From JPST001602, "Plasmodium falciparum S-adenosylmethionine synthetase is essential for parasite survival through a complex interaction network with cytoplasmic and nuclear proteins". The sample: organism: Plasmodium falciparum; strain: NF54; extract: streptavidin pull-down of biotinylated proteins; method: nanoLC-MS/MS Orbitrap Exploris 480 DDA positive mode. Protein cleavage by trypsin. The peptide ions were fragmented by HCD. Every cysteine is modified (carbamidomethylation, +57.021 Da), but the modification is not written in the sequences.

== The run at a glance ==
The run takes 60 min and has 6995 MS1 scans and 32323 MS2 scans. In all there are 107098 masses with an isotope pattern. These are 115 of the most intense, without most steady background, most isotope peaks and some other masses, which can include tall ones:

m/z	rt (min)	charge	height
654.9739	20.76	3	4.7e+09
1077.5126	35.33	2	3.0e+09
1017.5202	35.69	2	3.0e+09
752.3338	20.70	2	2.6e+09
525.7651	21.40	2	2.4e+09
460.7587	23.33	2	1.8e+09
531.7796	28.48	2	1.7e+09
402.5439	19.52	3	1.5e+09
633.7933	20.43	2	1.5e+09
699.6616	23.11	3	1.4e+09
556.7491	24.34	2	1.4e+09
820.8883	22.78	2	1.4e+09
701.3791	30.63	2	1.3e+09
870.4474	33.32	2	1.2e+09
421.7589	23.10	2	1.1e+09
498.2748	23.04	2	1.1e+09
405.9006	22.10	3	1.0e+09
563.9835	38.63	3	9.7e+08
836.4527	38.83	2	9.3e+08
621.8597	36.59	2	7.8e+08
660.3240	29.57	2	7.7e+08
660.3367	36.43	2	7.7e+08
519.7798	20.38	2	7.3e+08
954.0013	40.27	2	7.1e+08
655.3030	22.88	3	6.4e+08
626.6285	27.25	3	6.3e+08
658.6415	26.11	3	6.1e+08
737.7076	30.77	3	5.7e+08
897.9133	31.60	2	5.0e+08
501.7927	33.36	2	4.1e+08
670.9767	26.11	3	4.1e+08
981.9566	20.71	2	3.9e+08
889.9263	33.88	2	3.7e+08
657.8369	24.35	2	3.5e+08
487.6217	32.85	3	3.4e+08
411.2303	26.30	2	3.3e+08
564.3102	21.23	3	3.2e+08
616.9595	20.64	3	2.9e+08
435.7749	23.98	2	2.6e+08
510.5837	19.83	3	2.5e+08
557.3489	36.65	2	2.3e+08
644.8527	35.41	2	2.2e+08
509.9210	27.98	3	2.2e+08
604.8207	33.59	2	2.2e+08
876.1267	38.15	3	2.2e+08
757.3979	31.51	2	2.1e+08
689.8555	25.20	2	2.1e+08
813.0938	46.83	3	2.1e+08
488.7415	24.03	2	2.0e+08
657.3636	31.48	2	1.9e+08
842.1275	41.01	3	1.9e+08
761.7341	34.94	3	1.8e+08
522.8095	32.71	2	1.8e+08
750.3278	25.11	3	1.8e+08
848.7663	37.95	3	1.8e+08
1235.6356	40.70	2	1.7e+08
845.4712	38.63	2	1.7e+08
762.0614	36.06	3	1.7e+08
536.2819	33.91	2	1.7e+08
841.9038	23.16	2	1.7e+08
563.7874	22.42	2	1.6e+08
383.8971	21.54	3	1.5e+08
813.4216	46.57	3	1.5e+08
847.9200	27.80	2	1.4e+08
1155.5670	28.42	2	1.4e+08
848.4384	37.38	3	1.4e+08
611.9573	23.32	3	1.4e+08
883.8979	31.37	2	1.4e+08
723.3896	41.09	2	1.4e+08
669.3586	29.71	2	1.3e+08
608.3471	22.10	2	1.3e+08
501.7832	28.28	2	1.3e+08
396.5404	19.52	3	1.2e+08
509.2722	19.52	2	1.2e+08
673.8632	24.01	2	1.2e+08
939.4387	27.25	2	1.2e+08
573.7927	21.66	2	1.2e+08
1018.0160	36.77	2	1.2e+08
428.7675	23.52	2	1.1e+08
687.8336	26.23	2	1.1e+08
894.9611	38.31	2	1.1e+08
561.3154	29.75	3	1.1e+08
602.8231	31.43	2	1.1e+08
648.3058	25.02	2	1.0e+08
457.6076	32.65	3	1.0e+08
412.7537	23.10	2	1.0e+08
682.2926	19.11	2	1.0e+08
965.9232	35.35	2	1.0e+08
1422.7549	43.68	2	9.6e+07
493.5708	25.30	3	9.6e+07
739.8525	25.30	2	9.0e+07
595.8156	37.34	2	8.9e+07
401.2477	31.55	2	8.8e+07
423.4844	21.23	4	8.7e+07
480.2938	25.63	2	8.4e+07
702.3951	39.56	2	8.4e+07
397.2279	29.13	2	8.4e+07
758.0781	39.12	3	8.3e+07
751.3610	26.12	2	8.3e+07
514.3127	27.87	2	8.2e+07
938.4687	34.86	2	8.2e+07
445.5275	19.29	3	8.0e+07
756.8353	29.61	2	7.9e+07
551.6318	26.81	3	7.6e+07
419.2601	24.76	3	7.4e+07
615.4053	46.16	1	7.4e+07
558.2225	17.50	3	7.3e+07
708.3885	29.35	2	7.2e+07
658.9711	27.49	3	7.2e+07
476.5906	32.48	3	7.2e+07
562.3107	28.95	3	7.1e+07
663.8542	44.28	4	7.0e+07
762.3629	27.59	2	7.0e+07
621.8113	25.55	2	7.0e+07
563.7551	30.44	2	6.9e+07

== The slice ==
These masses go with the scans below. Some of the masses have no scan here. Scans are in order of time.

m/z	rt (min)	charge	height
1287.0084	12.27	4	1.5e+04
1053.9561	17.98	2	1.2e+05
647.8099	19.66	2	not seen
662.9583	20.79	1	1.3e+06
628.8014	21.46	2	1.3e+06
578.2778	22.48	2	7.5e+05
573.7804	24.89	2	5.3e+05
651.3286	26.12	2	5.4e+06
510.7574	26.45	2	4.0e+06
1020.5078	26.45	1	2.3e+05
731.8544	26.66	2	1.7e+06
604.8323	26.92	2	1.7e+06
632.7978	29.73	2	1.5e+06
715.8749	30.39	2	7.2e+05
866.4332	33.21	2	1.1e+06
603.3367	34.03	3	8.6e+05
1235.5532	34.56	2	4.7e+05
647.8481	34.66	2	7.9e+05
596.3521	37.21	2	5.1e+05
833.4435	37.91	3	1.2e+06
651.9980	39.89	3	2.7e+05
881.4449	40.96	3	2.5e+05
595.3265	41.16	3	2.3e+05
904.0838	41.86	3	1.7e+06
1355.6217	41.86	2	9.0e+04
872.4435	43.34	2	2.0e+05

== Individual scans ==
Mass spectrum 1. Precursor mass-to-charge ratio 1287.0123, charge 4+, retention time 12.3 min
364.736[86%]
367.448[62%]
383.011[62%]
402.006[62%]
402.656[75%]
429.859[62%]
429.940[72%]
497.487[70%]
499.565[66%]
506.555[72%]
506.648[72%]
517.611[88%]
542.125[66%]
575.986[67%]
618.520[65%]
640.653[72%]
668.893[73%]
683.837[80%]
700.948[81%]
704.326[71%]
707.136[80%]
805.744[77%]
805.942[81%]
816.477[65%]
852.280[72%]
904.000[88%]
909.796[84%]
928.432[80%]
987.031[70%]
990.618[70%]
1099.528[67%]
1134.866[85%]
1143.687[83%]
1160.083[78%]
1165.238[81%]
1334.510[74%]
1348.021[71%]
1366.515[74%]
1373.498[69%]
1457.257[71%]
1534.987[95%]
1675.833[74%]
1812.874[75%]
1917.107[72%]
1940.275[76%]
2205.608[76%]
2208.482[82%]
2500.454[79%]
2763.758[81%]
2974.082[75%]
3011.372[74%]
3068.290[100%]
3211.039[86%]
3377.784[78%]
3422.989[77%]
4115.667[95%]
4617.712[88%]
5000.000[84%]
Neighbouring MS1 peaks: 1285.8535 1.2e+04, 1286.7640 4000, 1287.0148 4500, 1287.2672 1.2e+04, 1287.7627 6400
Putative peptide: no confident match

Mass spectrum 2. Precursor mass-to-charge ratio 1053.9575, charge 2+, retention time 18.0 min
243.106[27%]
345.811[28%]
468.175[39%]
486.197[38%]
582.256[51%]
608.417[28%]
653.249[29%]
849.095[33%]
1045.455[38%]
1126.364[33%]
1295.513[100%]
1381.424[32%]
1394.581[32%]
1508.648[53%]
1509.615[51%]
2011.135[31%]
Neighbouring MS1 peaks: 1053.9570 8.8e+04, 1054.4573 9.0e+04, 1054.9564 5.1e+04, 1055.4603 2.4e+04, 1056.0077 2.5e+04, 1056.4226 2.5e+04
Putative peptide: QNENINVSNNDNNMEETK (prob. 0.90)
Labelled peaks: 243.106 = b2; 468.175 = b4-H2O; 486.197 = b4; 582.256 = b5-NH3; 1045.455 = precursor-NH3²⁺; 1295.513 = y11; 1394.581 = y12; 1508.648 = y13

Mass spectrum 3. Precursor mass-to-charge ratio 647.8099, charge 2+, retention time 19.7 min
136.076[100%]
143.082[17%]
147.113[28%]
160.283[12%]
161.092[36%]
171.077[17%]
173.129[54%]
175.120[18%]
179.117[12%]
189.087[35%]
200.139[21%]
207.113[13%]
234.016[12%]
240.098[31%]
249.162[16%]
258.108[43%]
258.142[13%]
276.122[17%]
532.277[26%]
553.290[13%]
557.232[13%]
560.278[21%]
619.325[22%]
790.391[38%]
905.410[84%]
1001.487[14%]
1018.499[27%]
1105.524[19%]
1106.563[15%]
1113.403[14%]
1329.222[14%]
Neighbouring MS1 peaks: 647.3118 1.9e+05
Putative peptide: TSSIDGNMNNIK isolated at M+1 (prob. 0.99)
Labelled peaks: 147.113 = y1; 161.092 = a2; 171.077 = b2-H2O; 189.087 = b2; 258.108 = b3-H2O; 276.122 = b3; 619.325 = y5; 790.391 = y7; 905.410 = y8; 1001.487 = y9-NH3; 1018.499 = y9; 1105.524 = y10

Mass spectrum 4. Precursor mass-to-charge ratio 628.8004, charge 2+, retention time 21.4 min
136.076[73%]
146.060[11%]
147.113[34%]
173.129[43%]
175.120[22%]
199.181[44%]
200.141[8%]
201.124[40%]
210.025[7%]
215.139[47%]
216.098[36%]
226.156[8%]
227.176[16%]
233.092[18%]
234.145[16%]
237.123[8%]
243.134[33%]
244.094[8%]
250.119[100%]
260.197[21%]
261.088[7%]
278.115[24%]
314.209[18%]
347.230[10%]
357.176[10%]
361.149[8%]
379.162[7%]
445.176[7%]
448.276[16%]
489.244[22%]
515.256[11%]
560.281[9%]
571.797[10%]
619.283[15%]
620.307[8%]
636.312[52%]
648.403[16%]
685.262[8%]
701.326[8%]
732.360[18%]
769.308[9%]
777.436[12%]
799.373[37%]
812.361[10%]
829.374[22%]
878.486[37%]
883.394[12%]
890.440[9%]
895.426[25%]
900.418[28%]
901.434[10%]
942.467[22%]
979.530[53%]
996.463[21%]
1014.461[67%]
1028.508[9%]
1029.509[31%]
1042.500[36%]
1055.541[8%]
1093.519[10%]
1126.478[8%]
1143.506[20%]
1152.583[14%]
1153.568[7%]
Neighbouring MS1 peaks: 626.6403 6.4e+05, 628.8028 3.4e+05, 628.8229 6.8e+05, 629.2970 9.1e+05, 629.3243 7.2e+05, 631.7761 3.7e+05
Putative peptide: IENTYFANER (prob. 0.99)
Labelled peaks: 136.076 = immonium Y; 175.120 = y1; 215.139 = a2; 243.134 = b2; 357.176 = b3; 489.244 = y4; 619.283 = y5-NH3; 636.312 = y5; 799.373 = y6; 883.394 = y7-NH3; 900.418 = y7; 996.463 = y8-H2O; 1014.461 = y8; 1126.478 = y9-NH3; 1143.506 = y9
Further peaks fit a co-eluting peptide: NYTTETVTLSK (2+, m/z 628.82): 147.113 = y1; 234.145 = y2; 278.115 = b2; 347.230 = y3; 379.162 = b3; 448.276 = y4; 777.436 = y7; 878.486 = y8; 979.530 = y9

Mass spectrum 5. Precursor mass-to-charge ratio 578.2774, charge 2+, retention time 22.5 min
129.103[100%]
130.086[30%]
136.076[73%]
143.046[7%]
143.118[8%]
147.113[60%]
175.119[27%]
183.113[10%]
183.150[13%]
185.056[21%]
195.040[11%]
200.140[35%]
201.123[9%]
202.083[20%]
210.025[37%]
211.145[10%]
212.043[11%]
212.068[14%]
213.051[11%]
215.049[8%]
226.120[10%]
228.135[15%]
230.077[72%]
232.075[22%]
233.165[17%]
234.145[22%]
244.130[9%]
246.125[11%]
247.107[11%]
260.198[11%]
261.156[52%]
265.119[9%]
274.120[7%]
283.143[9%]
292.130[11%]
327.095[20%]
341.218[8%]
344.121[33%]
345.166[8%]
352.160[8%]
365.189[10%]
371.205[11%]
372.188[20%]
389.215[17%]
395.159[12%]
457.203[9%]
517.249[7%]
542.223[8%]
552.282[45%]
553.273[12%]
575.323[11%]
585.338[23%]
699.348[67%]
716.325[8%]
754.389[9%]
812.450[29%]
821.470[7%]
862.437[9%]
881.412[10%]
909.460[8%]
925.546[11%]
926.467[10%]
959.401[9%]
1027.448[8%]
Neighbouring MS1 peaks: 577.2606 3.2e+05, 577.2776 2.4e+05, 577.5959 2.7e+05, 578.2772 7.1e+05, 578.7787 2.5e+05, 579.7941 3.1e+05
Putative peptide: DNNLFYQNK (prob. 0.99)
Labelled peaks: 129.103 = y1-H2O; 130.086 = y1-NH3; 136.076 = immonium Y; 147.113 = y1; 200.140 = int NL-CO; 202.083 = a2; 212.068 = b2-H2O; 213.051 = b2-NH3; 228.135 = int NL; 230.077 = b2; 244.130 = y2-NH3; 261.156 = y2; 292.130 = int YQ; 327.095 = b3-NH3; 344.121 = b3; 371.205 = y3-H2O; 372.188 = y3-NH3; 389.215 = y3; 457.203 = b4; 552.282 = y4; 699.348 = y5; 926.467 = y7

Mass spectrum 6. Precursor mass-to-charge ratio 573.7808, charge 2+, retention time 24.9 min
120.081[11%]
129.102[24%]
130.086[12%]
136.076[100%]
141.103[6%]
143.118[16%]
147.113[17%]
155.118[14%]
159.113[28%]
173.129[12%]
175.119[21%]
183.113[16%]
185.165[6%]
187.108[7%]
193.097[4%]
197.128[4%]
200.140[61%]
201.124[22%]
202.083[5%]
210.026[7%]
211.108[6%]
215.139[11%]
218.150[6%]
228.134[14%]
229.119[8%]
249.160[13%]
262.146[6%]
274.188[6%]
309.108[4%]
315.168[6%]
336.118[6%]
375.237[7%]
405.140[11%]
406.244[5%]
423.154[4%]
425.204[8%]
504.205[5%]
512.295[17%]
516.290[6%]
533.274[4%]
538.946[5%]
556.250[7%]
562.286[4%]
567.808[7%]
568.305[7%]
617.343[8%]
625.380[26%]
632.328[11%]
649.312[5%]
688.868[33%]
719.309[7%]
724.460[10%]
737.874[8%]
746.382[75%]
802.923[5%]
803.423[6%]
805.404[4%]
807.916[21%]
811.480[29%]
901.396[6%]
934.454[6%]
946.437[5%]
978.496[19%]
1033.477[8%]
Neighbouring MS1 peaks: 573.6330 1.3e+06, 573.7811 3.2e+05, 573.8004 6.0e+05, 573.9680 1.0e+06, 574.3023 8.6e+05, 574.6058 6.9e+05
Putative peptide: LSNLYMYDK (prob. 0.99)
Labelled peaks: 129.102 = y1-H2O; 130.086 = y1-NH3; 136.076 = immonium Y; 147.113 = y1; 173.129 = a2; 183.113 = b2-H2O; 201.124 = b2; 315.168 = b3; 425.204 = y3; 556.250 = y4; 719.309 = y5; 946.437 = y7; 1033.477 = y8
Further peaks fit a co-eluting peptide: DGYSVIHLSR (2+, m/z 573.80): 175.119 = y1; 336.118 = b3; 375.237 = y3; 423.154 = b4; 512.295 = y4; 625.380 = y5; 811.480 = y7

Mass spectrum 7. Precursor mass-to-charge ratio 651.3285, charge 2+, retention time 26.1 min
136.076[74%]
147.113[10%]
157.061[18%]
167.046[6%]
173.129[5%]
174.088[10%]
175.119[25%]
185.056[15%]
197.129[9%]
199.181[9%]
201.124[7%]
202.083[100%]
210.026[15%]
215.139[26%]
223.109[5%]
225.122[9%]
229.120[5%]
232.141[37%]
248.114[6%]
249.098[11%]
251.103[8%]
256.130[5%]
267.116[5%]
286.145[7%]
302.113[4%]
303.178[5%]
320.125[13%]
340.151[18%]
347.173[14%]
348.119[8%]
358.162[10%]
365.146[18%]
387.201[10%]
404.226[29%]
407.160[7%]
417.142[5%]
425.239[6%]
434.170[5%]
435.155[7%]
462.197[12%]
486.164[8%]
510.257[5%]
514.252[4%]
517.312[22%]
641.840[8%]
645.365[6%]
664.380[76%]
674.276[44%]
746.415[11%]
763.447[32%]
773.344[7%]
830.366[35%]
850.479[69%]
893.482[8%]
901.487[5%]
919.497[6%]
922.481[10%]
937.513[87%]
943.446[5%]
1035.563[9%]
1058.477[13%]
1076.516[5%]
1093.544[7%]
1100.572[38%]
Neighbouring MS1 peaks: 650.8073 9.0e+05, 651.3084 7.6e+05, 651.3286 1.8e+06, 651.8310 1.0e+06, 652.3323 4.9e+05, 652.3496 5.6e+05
Putative peptide: SNYSSVFITQR (prob. 0.99)
Labelled peaks: 136.076 = immonium Y; 174.088 = a2; 175.119 = y1; 185.056 = b2-NH3; 197.129 = int IT-H2O; 202.083 = b2; 215.139 = int IT; 223.109 = int YS-CO; 251.103 = int YS; 303.178 = y2; 348.119 = b3-NH3; 365.146 = b3; 387.201 = y3-NH3; 404.226 = y3; 434.170 = b4-H2O; 435.155 = b4-NH3; 517.312 = y4; 664.380 = y5; 746.415 = y6-NH3; 763.447 = y6; 850.479 = y7; 919.497 = y8-H2O; 937.513 = y8; 1100.572 = y9

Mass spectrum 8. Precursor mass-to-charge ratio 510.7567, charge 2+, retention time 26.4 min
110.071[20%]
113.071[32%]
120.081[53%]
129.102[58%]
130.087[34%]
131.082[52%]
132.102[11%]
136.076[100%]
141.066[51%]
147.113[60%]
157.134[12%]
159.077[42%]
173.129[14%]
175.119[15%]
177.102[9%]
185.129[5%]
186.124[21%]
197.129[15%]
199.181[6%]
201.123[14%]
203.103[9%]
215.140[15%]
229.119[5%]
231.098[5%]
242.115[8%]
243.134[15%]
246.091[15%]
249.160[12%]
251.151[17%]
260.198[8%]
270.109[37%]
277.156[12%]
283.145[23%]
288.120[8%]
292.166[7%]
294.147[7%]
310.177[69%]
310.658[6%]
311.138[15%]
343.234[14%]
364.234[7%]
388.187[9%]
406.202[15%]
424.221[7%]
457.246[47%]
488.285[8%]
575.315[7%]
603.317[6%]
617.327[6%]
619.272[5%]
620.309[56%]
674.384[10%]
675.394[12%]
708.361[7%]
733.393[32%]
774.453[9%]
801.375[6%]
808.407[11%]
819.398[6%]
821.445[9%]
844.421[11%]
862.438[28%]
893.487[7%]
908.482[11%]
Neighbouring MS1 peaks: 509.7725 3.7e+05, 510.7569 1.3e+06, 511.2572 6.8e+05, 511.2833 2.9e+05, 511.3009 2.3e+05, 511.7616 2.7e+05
Putative peptide: GTEIYFYK (prob. 0.99)
Labelled peaks: 120.081 = immonium F; 129.102 = y1-H2O; 130.087 = y1-NH3; 131.082 = a2; 136.076 = immonium Y; 141.066 = b2-H2O; 147.113 = y1; 159.077 = b2; 203.103 = int TE-CO; 215.140 = int EI-CO; 231.098 = int TE; 243.134 = int EI; 249.160 = int IY-CO; 270.109 = b3-H2O; 277.156 = int IY; 283.145 = int YF-CO; 288.120 = b3; 292.166 = y2-H2O; 310.177 = y2; 310.658 = y4²⁺; 311.138 = int YF; 424.221 = int IYF; 457.246 = y3; 620.309 = y4; 733.393 = y5; 844.421 = y6-H2O; 862.438 = y6

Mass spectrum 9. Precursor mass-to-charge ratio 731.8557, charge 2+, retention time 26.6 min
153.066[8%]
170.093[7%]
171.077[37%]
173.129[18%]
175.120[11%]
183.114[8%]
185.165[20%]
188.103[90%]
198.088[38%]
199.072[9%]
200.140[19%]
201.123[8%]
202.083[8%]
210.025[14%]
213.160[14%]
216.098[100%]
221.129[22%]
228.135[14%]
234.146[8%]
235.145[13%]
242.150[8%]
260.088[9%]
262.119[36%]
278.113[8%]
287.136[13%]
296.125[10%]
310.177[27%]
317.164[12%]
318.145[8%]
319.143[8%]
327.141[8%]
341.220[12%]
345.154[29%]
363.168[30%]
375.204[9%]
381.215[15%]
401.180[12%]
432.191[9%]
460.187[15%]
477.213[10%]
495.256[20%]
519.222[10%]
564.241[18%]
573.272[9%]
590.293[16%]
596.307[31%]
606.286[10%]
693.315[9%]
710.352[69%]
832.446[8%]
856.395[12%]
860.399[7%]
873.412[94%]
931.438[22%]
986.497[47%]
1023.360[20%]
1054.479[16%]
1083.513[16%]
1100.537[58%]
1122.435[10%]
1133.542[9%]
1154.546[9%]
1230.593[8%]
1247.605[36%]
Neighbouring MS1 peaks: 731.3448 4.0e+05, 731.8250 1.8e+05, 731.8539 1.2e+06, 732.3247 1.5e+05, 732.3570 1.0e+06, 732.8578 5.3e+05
Putative peptide: NTFNLYNTNAYK (prob. 0.99)
Labelled peaks: 188.103 = a2; 198.088 = b2-H2O; 199.072 = b2-NH3; 200.140 = int NL-CO; 216.098 = b2; 228.135 = int NL; 262.119 = int FN; 278.113 = int YN; 287.136 = int TNA; 310.177 = y2; 345.154 = b3-H2O; 363.168 = b3; 375.204 = int FNL; 381.215 = y3; 401.180 = int NTNA; 460.187 = b4-NH3; 477.213 = b4; 495.256 = y4; 573.272 = b5-NH3; 590.293 = b5; 596.307 = y5; 693.315 = y6-NH3; 710.352 = y6; 856.395 = y7-NH3; 873.412 = y7; 986.497 = y8; 1083.513 = y9-NH3; 1100.537 = y9; 1230.593 = y10-NH3; 1247.605 = y10

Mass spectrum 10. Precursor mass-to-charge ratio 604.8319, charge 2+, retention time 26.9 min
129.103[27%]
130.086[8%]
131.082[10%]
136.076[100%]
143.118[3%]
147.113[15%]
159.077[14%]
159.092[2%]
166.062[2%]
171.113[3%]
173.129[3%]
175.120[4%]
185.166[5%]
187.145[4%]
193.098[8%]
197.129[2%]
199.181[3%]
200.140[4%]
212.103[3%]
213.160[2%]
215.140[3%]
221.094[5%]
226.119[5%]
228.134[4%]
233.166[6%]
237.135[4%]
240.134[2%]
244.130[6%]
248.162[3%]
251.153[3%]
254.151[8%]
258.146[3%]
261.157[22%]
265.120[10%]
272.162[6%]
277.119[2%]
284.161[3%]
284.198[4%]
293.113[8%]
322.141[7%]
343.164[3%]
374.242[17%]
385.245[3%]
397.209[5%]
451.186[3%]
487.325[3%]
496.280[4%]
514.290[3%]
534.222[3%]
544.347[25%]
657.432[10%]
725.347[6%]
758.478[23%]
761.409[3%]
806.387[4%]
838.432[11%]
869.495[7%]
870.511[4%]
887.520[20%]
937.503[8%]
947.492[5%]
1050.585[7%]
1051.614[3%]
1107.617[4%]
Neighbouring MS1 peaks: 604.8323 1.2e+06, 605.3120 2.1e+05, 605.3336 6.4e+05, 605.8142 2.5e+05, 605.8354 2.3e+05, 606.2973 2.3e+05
Putative peptide: TGYETIGIINK (prob. 0.99)
Labelled peaks: 129.103 = y1-H2O; 130.086 = y1-NH3; 131.082 = a2; 136.076 = immonium Y; 143.118 = int IG-CO; 147.113 = y1; 159.077 = b2; 171.113 = int IG; 187.145 = int TI-CO; 193.098 = int GY-CO; 197.129 = int TI-H2O; 200.140 = int IN-CO; 215.140 = int TI; 221.094 = int GY; 228.134 = int IN; 244.130 = y2-NH3; 254.151 = int TIG-H2O; 261.157 = y2; 265.120 = int YE-CO; 272.162 = int TIG; 284.198 = int IGI; 293.113 = int YE; 322.141 = b3; 374.242 = y3; 385.245 = int TIGI; 451.186 = b4; 487.325 = y4; 534.222 = b5-H2O; 544.347 = y5; 657.432 = y6; 758.478 = y7; 887.520 = y8; 1050.585 = y9; 1107.617 = y10

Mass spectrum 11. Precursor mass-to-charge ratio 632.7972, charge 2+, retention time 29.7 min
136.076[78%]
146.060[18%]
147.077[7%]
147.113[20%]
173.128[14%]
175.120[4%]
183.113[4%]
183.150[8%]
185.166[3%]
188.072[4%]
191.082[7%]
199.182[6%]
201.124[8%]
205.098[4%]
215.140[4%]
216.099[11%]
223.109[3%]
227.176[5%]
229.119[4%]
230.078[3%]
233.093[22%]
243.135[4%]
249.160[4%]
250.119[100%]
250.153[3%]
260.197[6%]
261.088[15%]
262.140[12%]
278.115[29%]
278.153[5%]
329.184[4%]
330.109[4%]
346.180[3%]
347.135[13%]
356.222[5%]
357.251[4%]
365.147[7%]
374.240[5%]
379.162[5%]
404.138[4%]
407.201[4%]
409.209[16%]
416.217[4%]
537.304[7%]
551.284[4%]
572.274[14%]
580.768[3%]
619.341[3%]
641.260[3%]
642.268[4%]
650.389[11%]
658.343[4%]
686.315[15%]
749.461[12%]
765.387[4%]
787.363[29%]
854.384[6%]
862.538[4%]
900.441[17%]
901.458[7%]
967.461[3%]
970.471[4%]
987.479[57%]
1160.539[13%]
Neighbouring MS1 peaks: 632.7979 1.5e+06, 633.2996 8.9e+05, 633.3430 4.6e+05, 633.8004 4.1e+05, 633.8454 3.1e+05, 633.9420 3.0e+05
Putative peptide: NYSLTNYFDK (prob. 0.99)
Labelled peaks: 136.076 = immonium Y; 147.113 = y1; 173.128 = int SL-CO; 183.113 = int SL-H2O; 201.124 = int SL; 215.140 = int LT; 216.099 = int TN; 250.119 = a2; 261.088 = b2-NH3; 262.140 = y2; 278.115 = b2; 329.184 = int LTN; 347.135 = b3-H2O; 365.147 = b3; 379.162 = int TNY; 409.209 = y3; 416.217 = int SLTN; 572.274 = y4; 686.315 = y5; 787.363 = y6; 900.441 = y7; 987.479 = y8

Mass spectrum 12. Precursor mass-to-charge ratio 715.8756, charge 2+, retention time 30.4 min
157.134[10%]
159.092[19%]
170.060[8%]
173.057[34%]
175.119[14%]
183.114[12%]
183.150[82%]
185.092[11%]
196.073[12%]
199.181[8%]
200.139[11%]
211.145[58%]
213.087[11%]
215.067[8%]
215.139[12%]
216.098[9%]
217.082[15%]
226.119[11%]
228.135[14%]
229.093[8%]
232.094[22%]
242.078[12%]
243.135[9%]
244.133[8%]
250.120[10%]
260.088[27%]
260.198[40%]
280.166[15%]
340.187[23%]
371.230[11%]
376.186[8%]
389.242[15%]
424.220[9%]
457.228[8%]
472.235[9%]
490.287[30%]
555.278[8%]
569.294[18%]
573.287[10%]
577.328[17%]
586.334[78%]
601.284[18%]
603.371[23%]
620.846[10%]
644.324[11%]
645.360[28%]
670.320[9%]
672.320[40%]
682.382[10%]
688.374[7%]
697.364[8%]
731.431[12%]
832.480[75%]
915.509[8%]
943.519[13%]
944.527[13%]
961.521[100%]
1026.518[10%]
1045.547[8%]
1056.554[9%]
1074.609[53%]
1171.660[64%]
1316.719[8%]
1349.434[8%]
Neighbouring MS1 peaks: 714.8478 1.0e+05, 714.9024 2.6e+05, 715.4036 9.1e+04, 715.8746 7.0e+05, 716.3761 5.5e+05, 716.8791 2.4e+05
Putative peptide: DGSPLETQITELK (prob. 0.99)
Labelled peaks: 173.057 = b2; 183.150 = int PL-CO; 185.092 = int SP; 211.145 = int PL; 215.139 = int IT; 232.094 = a3; 242.078 = b3-H2O; 243.135 = int LE; 260.088 = b3; 260.198 = y2; 340.187 = int PLE; 371.230 = y3-H2O; 389.242 = y3; 490.287 = y4; 569.294 = int PLETQ; 577.328 = y10-H2O²⁺; 586.334 = y10²⁺; 603.371 = y5; 620.846 = y11-H2O²⁺; 682.382 = int PLETQI; 731.431 = y6; 832.480 = y7; 943.519 = y8-H2O; 944.527 = y8-H2O M+1; 961.521 = y8; 1074.609 = y9; 1171.660 = y10

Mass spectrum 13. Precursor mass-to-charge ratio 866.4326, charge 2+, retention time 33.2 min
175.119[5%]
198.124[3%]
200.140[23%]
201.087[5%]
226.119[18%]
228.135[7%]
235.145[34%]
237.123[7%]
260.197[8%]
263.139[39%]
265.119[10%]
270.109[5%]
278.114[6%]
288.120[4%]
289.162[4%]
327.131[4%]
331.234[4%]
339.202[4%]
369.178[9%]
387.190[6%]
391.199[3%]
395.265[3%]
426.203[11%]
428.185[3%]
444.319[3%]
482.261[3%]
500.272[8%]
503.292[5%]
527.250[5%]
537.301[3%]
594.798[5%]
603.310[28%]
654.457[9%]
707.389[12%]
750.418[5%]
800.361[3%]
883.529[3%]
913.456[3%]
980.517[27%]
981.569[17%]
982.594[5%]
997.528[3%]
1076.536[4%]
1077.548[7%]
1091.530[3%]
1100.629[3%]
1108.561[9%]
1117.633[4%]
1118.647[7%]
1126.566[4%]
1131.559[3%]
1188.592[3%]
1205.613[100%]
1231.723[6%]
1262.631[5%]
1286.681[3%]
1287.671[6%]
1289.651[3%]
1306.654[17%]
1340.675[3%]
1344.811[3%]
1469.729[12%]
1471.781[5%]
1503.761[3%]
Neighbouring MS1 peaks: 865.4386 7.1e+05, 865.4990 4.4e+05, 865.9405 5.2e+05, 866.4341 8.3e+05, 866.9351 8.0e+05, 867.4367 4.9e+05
Putative peptide: VYYTPQICGFTINR (prob. 0.99)
Labelled peaks: 175.119 = y1; 198.124 = int PQ-CO; 200.140 = int IN-CO; 226.119 = int PQ; 228.135 = int IN; 235.145 = a2; 237.123 = int YT-CO; 263.139 = b2; 265.119 = int YT; 289.162 = y2; 339.202 = int PQI; 426.203 = b3; 428.185 = int YYT; 503.292 = y4; 527.250 = b4; 594.798 = y10-NH3²⁺; 603.310 = y10²⁺; 707.389 = y6; 1091.530 = y9-NH3; 1108.561 = y9; 1188.592 = y10-NH3; 1205.613 = y10; 1306.654 = y11; 1469.729 = y12

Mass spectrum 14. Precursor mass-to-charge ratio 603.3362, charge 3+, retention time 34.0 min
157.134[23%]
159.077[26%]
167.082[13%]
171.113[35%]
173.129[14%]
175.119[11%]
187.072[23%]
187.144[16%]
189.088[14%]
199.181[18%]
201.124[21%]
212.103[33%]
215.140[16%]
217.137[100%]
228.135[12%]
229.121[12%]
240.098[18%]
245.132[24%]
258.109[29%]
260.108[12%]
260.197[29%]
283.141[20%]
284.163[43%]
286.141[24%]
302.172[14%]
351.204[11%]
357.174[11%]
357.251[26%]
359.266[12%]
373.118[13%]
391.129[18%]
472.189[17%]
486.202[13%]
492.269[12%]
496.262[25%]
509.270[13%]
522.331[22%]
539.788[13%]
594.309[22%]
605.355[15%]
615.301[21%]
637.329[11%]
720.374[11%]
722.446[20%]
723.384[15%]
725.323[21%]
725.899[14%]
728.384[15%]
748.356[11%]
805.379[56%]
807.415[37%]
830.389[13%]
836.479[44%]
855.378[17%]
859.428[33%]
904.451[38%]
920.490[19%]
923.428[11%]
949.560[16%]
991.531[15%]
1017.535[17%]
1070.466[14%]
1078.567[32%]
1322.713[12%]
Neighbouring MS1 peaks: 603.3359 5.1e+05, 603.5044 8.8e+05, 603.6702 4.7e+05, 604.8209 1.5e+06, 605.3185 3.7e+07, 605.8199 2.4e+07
Putative peptide: MIIKEEDLNSLYVLK (prob. 0.99)
Labelled peaks: 217.137 = a2; 245.132 = b2; 260.197 = y2; 359.266 = y3; 522.331 = y4; 722.446 = y6; 725.899 = y12²⁺; 836.479 = y7; 859.428 = b7; 949.560 = y8
Further peaks fit a co-eluting peptide: VADALTNAVAHVDDM(ox)PNALSALSDLHAHK (5+, m/z 603.30): 171.113 = b2; 286.141 = b3; 492.269 = y4; 605.355 = y5; 807.415 = y7; 991.531 = y9; 1078.567 = y10

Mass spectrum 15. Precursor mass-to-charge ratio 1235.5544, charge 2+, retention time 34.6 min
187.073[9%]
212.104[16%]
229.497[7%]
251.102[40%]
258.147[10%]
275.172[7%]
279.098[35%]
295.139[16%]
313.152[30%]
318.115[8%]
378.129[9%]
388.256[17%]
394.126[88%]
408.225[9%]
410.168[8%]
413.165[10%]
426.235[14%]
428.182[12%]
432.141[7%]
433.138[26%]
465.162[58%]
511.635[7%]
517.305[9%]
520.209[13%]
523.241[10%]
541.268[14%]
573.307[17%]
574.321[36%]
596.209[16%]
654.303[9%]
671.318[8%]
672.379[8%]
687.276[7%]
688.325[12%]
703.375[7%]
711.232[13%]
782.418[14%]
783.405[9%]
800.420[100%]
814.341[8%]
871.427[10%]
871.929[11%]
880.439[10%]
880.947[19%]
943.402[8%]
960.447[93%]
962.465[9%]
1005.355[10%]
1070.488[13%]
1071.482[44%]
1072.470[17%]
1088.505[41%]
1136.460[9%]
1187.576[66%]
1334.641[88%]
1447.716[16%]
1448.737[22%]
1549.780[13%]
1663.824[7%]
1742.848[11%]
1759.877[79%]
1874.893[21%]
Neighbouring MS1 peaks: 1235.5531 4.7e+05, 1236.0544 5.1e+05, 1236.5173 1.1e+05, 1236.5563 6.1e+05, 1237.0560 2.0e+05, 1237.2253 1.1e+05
Putative peptide: DYDAMDPNTLFVQCPEGELQK (prob. 0.99)
Labelled peaks: 187.073 = int DA; 212.104 = int PN; 251.102 = a2; 258.147 = y2-NH3; 275.172 = y2; 279.098 = b2; 295.139 = int PNT-H2O; 313.152 = int PNT; 318.115 = int DAM; 388.256 = y3; 394.126 = b3; 413.165 = int PEGE; 426.235 = int PNTL; 428.182 = int DPNT; 433.138 = int DAMD; 465.162 = b4; 517.305 = y4; 573.307 = int PNTLF; 574.321 = y5; 596.209 = b5; 711.232 = b6; 782.418 = y7-H2O; 800.420 = y7; 871.427 = y15-H2O²⁺; 871.929 = y15-NH3²⁺; 880.439 = y15²⁺; 880.947 = y15²⁺ M+1; 960.447 = y8; 1005.355 = b9-H2O; 1070.488 = y9-H2O; 1071.482 = y9-NH3; 1088.505 = y9; 1136.460 = b10; 1187.576 = y10; 1334.641 = y11; 1447.716 = y12; 1742.848 = y15-NH3; 1759.877 = y15; 1874.893 = y16

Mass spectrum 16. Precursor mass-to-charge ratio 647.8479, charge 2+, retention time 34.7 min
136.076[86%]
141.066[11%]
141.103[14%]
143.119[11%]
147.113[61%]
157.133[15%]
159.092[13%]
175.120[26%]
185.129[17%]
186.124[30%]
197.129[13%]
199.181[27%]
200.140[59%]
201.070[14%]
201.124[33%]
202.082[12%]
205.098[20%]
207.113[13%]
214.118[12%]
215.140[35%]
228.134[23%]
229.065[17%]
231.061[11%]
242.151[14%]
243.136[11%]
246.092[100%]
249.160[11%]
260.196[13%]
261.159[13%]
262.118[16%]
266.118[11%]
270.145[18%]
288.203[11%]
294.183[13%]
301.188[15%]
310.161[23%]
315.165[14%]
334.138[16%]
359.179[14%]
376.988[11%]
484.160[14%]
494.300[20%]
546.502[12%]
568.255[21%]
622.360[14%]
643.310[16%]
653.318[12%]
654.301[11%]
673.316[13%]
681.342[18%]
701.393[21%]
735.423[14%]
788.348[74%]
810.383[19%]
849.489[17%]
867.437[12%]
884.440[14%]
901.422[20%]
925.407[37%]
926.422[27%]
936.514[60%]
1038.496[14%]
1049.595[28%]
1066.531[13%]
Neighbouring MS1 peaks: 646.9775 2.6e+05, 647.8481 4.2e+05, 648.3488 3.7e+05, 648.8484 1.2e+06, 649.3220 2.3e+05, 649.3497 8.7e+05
Putative peptide: MNISNIQSFIK (prob. 0.99)
Labelled peaks: 147.113 = y1; 229.065 = b2-NH3; 246.092 = b2; 260.196 = y2; 315.165 = int NIS; 359.179 = b3; 494.300 = y4; 622.360 = y5; 849.489 = y7; 936.514 = y8; 1049.595 = y9

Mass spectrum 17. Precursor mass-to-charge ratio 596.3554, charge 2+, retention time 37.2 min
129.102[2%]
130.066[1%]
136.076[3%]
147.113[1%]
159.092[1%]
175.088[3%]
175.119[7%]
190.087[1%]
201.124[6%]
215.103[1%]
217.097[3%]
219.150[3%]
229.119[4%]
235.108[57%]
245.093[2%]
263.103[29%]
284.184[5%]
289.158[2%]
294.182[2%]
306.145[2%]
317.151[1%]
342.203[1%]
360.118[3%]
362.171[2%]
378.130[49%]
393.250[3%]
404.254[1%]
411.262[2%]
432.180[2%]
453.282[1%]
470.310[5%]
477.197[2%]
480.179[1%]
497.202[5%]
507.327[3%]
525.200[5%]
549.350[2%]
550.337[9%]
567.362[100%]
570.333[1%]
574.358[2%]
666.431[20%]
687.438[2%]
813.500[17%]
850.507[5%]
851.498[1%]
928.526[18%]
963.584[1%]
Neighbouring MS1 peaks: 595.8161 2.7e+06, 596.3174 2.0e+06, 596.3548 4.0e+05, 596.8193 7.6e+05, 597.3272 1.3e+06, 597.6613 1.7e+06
Putative peptide: DLIYLGITGVK (prob. 0.90)
Labelled peaks: 129.102 = y1-H2O; 136.076 = immonium Y; 147.113 = y1; 201.124 = a2; 229.119 = b2; 342.203 = b3; 404.254 = y4; 574.358 = y6; 687.438 = y7; 850.507 = y8; 928.526 = b9-H2O; 963.584 = y9

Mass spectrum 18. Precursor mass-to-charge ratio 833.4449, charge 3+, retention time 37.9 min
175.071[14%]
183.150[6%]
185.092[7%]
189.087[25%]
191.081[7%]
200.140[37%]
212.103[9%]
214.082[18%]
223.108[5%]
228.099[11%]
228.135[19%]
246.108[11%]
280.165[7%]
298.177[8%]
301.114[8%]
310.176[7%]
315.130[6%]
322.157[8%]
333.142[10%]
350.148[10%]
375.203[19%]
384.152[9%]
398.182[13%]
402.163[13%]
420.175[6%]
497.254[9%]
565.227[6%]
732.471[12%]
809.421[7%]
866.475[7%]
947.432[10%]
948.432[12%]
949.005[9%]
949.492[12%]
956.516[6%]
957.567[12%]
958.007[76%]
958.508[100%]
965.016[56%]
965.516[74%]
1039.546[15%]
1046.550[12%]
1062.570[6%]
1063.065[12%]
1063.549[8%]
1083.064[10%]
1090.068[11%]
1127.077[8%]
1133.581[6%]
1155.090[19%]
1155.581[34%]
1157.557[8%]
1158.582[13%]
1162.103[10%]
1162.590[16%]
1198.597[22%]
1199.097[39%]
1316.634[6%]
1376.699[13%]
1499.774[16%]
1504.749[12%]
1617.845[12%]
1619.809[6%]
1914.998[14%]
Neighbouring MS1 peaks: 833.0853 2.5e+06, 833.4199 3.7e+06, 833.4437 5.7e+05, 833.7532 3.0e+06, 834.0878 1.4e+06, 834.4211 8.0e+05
Putative peptide: NLFPNWVKPSDNEPQPLLVYK (prob. 0.90)
Labelled peaks: 200.140 = a2; 228.135 = b2; 310.176 = y2; 375.203 = b3; 732.471 = y6; 957.567 = y8; 1062.570 = y18²⁺; 1063.065 = y18²⁺ M+1; 1127.077 = y19-H2O²⁺; 1499.774 = y13

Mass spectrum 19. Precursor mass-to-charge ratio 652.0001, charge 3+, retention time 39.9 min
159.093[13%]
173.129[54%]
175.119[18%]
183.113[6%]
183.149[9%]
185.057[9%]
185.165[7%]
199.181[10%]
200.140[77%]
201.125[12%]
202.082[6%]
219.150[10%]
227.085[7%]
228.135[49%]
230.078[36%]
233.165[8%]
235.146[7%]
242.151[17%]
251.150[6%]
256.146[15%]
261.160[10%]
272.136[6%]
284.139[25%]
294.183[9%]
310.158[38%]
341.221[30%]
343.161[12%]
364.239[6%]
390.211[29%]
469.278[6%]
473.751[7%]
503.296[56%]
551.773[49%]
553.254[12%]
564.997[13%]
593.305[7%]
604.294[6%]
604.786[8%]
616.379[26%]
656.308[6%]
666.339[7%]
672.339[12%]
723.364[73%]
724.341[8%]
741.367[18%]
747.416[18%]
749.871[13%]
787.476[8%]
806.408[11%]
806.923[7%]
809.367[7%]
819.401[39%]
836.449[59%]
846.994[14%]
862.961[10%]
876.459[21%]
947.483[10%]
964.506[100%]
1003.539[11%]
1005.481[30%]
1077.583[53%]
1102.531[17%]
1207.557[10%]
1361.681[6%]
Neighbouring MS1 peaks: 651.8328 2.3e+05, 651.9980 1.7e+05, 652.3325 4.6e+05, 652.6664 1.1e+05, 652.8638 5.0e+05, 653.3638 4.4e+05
Putative peptide: DNLLHMK(bio)EMIITNR (prob. 0.90)
Labelled peaks: 175.119 = y1; 202.082 = a2; 230.078 = b2; 272.136 = y2-NH3; 341.221 = int NLL; 343.161 = b3; 390.211 = y3; 503.296 = y4; 593.305 = b5; 604.294 = b8²⁺; 616.379 = y5; 672.339 = y9-H2O²⁺; 724.341 = b6; 741.367 = y10-NH3²⁺; 747.416 = y6; 749.871 = y10²⁺; 806.408 = y11²⁺; 862.961 = y12²⁺; 876.459 = y7; 1207.557 = b8; 1361.681 = y9

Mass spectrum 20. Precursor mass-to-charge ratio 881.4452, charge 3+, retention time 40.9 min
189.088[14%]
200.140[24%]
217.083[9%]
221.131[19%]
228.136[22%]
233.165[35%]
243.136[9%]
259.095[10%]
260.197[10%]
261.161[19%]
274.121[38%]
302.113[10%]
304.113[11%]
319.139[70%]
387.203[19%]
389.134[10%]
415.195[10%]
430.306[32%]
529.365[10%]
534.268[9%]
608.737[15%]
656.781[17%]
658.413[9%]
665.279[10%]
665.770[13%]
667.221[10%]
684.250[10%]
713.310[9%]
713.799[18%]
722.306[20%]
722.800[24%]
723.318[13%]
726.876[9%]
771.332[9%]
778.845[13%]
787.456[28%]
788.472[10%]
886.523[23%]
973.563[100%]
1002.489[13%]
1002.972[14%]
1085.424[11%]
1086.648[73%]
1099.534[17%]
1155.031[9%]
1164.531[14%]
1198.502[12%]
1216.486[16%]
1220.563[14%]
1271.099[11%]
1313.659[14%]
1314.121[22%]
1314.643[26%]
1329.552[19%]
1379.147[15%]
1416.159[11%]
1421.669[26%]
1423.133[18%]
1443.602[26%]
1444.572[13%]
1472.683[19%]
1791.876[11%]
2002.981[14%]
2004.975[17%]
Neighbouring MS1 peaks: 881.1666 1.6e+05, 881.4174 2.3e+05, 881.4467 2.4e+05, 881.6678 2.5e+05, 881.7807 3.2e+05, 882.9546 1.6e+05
Putative peptide: MPCYDKYEEINILSVEEVGLLK (prob. 0.99)
Labelled peaks: 260.197 = y2; 389.134 = b3; 430.306 = y4; 529.365 = y5; 608.737 = b9²⁺; 658.413 = y6; 665.279 = b10²⁺; 667.221 = b5; 713.799 = b11-NH3²⁺; 722.306 = b11²⁺; 778.845 = b12²⁺; 787.456 = y7; 886.523 = y8; 973.563 = y9; 1086.648 = y10; 1216.486 = b9; 1329.552 = b10; 1443.602 = b11

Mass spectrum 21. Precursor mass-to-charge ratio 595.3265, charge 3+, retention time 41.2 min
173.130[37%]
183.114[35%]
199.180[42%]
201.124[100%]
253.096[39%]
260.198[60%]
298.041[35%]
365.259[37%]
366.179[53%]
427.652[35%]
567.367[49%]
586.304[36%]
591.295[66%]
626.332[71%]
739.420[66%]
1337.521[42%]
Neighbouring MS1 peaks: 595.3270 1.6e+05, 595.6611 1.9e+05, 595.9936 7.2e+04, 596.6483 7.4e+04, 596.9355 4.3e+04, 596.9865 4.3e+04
Putative peptide: DHLLFLINNISEDIK (prob. 0.90)
Labelled peaks: 173.130 = int IS-CO; 183.114 = int IS-H2O; 201.124 = int IS; 253.096 = b2; 260.198 = y2; 366.179 = b3; 591.295 = y5; 626.332 = b5; 739.420 = b6

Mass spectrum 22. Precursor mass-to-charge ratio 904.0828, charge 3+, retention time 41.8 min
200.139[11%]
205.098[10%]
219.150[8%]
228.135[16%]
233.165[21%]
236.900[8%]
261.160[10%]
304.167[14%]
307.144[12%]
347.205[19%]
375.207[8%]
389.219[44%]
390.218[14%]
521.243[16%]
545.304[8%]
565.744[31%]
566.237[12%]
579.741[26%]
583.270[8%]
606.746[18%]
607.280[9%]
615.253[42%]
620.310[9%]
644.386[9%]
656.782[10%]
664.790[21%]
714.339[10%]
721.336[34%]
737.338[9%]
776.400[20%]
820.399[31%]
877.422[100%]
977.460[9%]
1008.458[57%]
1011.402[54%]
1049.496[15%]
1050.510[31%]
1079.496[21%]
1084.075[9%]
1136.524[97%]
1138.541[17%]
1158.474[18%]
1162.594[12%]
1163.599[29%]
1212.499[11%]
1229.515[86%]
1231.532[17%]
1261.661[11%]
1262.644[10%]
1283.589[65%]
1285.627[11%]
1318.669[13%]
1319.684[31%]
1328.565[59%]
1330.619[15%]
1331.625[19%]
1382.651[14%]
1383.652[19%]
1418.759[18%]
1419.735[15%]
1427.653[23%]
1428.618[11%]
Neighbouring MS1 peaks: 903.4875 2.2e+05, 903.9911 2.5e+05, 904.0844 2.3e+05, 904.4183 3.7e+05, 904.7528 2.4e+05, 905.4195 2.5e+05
Putative peptide: DVLDHSDDNFAVVFGAMGVNMETAR (prob. 0.99)
Labelled peaks: 205.098 = int FG; 304.167 = int VFG; 347.205 = y3; 579.741 = b10²⁺; 606.746 = b11-NH3²⁺; 607.280 = y5; 615.253 = b11²⁺; 664.790 = b12²⁺; 714.339 = b13²⁺; 721.336 = y6; 820.399 = y7; 877.422 = y8; 1008.458 = y9; 1011.402 = b9; 1079.496 = y10; 1136.524 = y11; 1158.474 = b10; 1212.499 = b11-NH3; 1229.515 = b11; 1283.589 = y12; 1328.565 = b12; 1382.651 = y13; 1383.652 = y13 M+1; 1427.653 = b13

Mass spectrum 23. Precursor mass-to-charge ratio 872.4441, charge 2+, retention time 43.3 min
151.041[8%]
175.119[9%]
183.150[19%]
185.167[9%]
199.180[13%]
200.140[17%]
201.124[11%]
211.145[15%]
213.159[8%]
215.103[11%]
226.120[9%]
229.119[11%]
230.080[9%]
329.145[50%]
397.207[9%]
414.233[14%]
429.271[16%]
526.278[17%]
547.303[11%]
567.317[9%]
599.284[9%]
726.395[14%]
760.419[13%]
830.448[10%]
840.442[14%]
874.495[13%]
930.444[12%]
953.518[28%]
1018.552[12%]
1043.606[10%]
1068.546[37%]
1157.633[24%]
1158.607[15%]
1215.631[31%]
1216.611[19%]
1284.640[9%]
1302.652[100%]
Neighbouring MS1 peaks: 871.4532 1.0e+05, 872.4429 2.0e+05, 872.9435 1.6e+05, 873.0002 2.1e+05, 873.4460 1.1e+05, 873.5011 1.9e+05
Putative peptide: VDNISFDLNSIGFFR (prob. 0.99)
Labelled peaks: 175.119 = y1; 201.124 = int IS; 215.103 = b2; 229.119 = int DL; 329.145 = b3; 526.278 = y4; 726.395 = y6; 840.442 = y7; 953.518 = y8; 1068.546 = y9; 1215.631 = y10; 1284.640 = y11-H2O; 1302.652 = y11

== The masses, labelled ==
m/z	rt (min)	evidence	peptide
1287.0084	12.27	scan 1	no label
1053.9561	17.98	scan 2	QNENINVSNNDNNMEETK
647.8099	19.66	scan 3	TSSIDGNMNNIK isolated at M+1
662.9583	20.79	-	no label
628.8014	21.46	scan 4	IENTYFANER
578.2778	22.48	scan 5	DNNLFYQNK
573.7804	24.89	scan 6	LSNLYMYDK
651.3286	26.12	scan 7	SNYSSVFITQR
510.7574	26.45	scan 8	GTEIYFYK
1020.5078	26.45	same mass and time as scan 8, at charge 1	GTEIYFYK
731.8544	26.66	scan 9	NTFNLYNTNAYK
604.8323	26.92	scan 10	TGYETIGIINK
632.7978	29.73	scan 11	NYSLTNYFDK
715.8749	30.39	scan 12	DGSPLETQITELK
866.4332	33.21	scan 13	VYYTPQICGFTINR
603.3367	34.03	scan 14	MIIKEEDLNSLYVLK
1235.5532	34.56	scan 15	DYDAMDPNTLFVQCPEGELQK
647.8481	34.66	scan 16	MNISNIQSFIK
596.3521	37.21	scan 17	DLIYLGITGVK
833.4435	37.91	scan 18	NLFPNWVKPSDNEPQPLLVYK
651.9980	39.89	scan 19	DNLLHMK(bio)EMIITNR
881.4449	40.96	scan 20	MPCYDKYEEINILSVEEVGLLK
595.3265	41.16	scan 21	DHLLFLINNISEDIK
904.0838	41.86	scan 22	DVLDHSDDNFAVVFGAMGVNMETAR
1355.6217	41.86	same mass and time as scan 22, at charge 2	DVLDHSDDNFAVVFGAMGVNMETAR
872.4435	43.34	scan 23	VDNISFDLNSIGFFR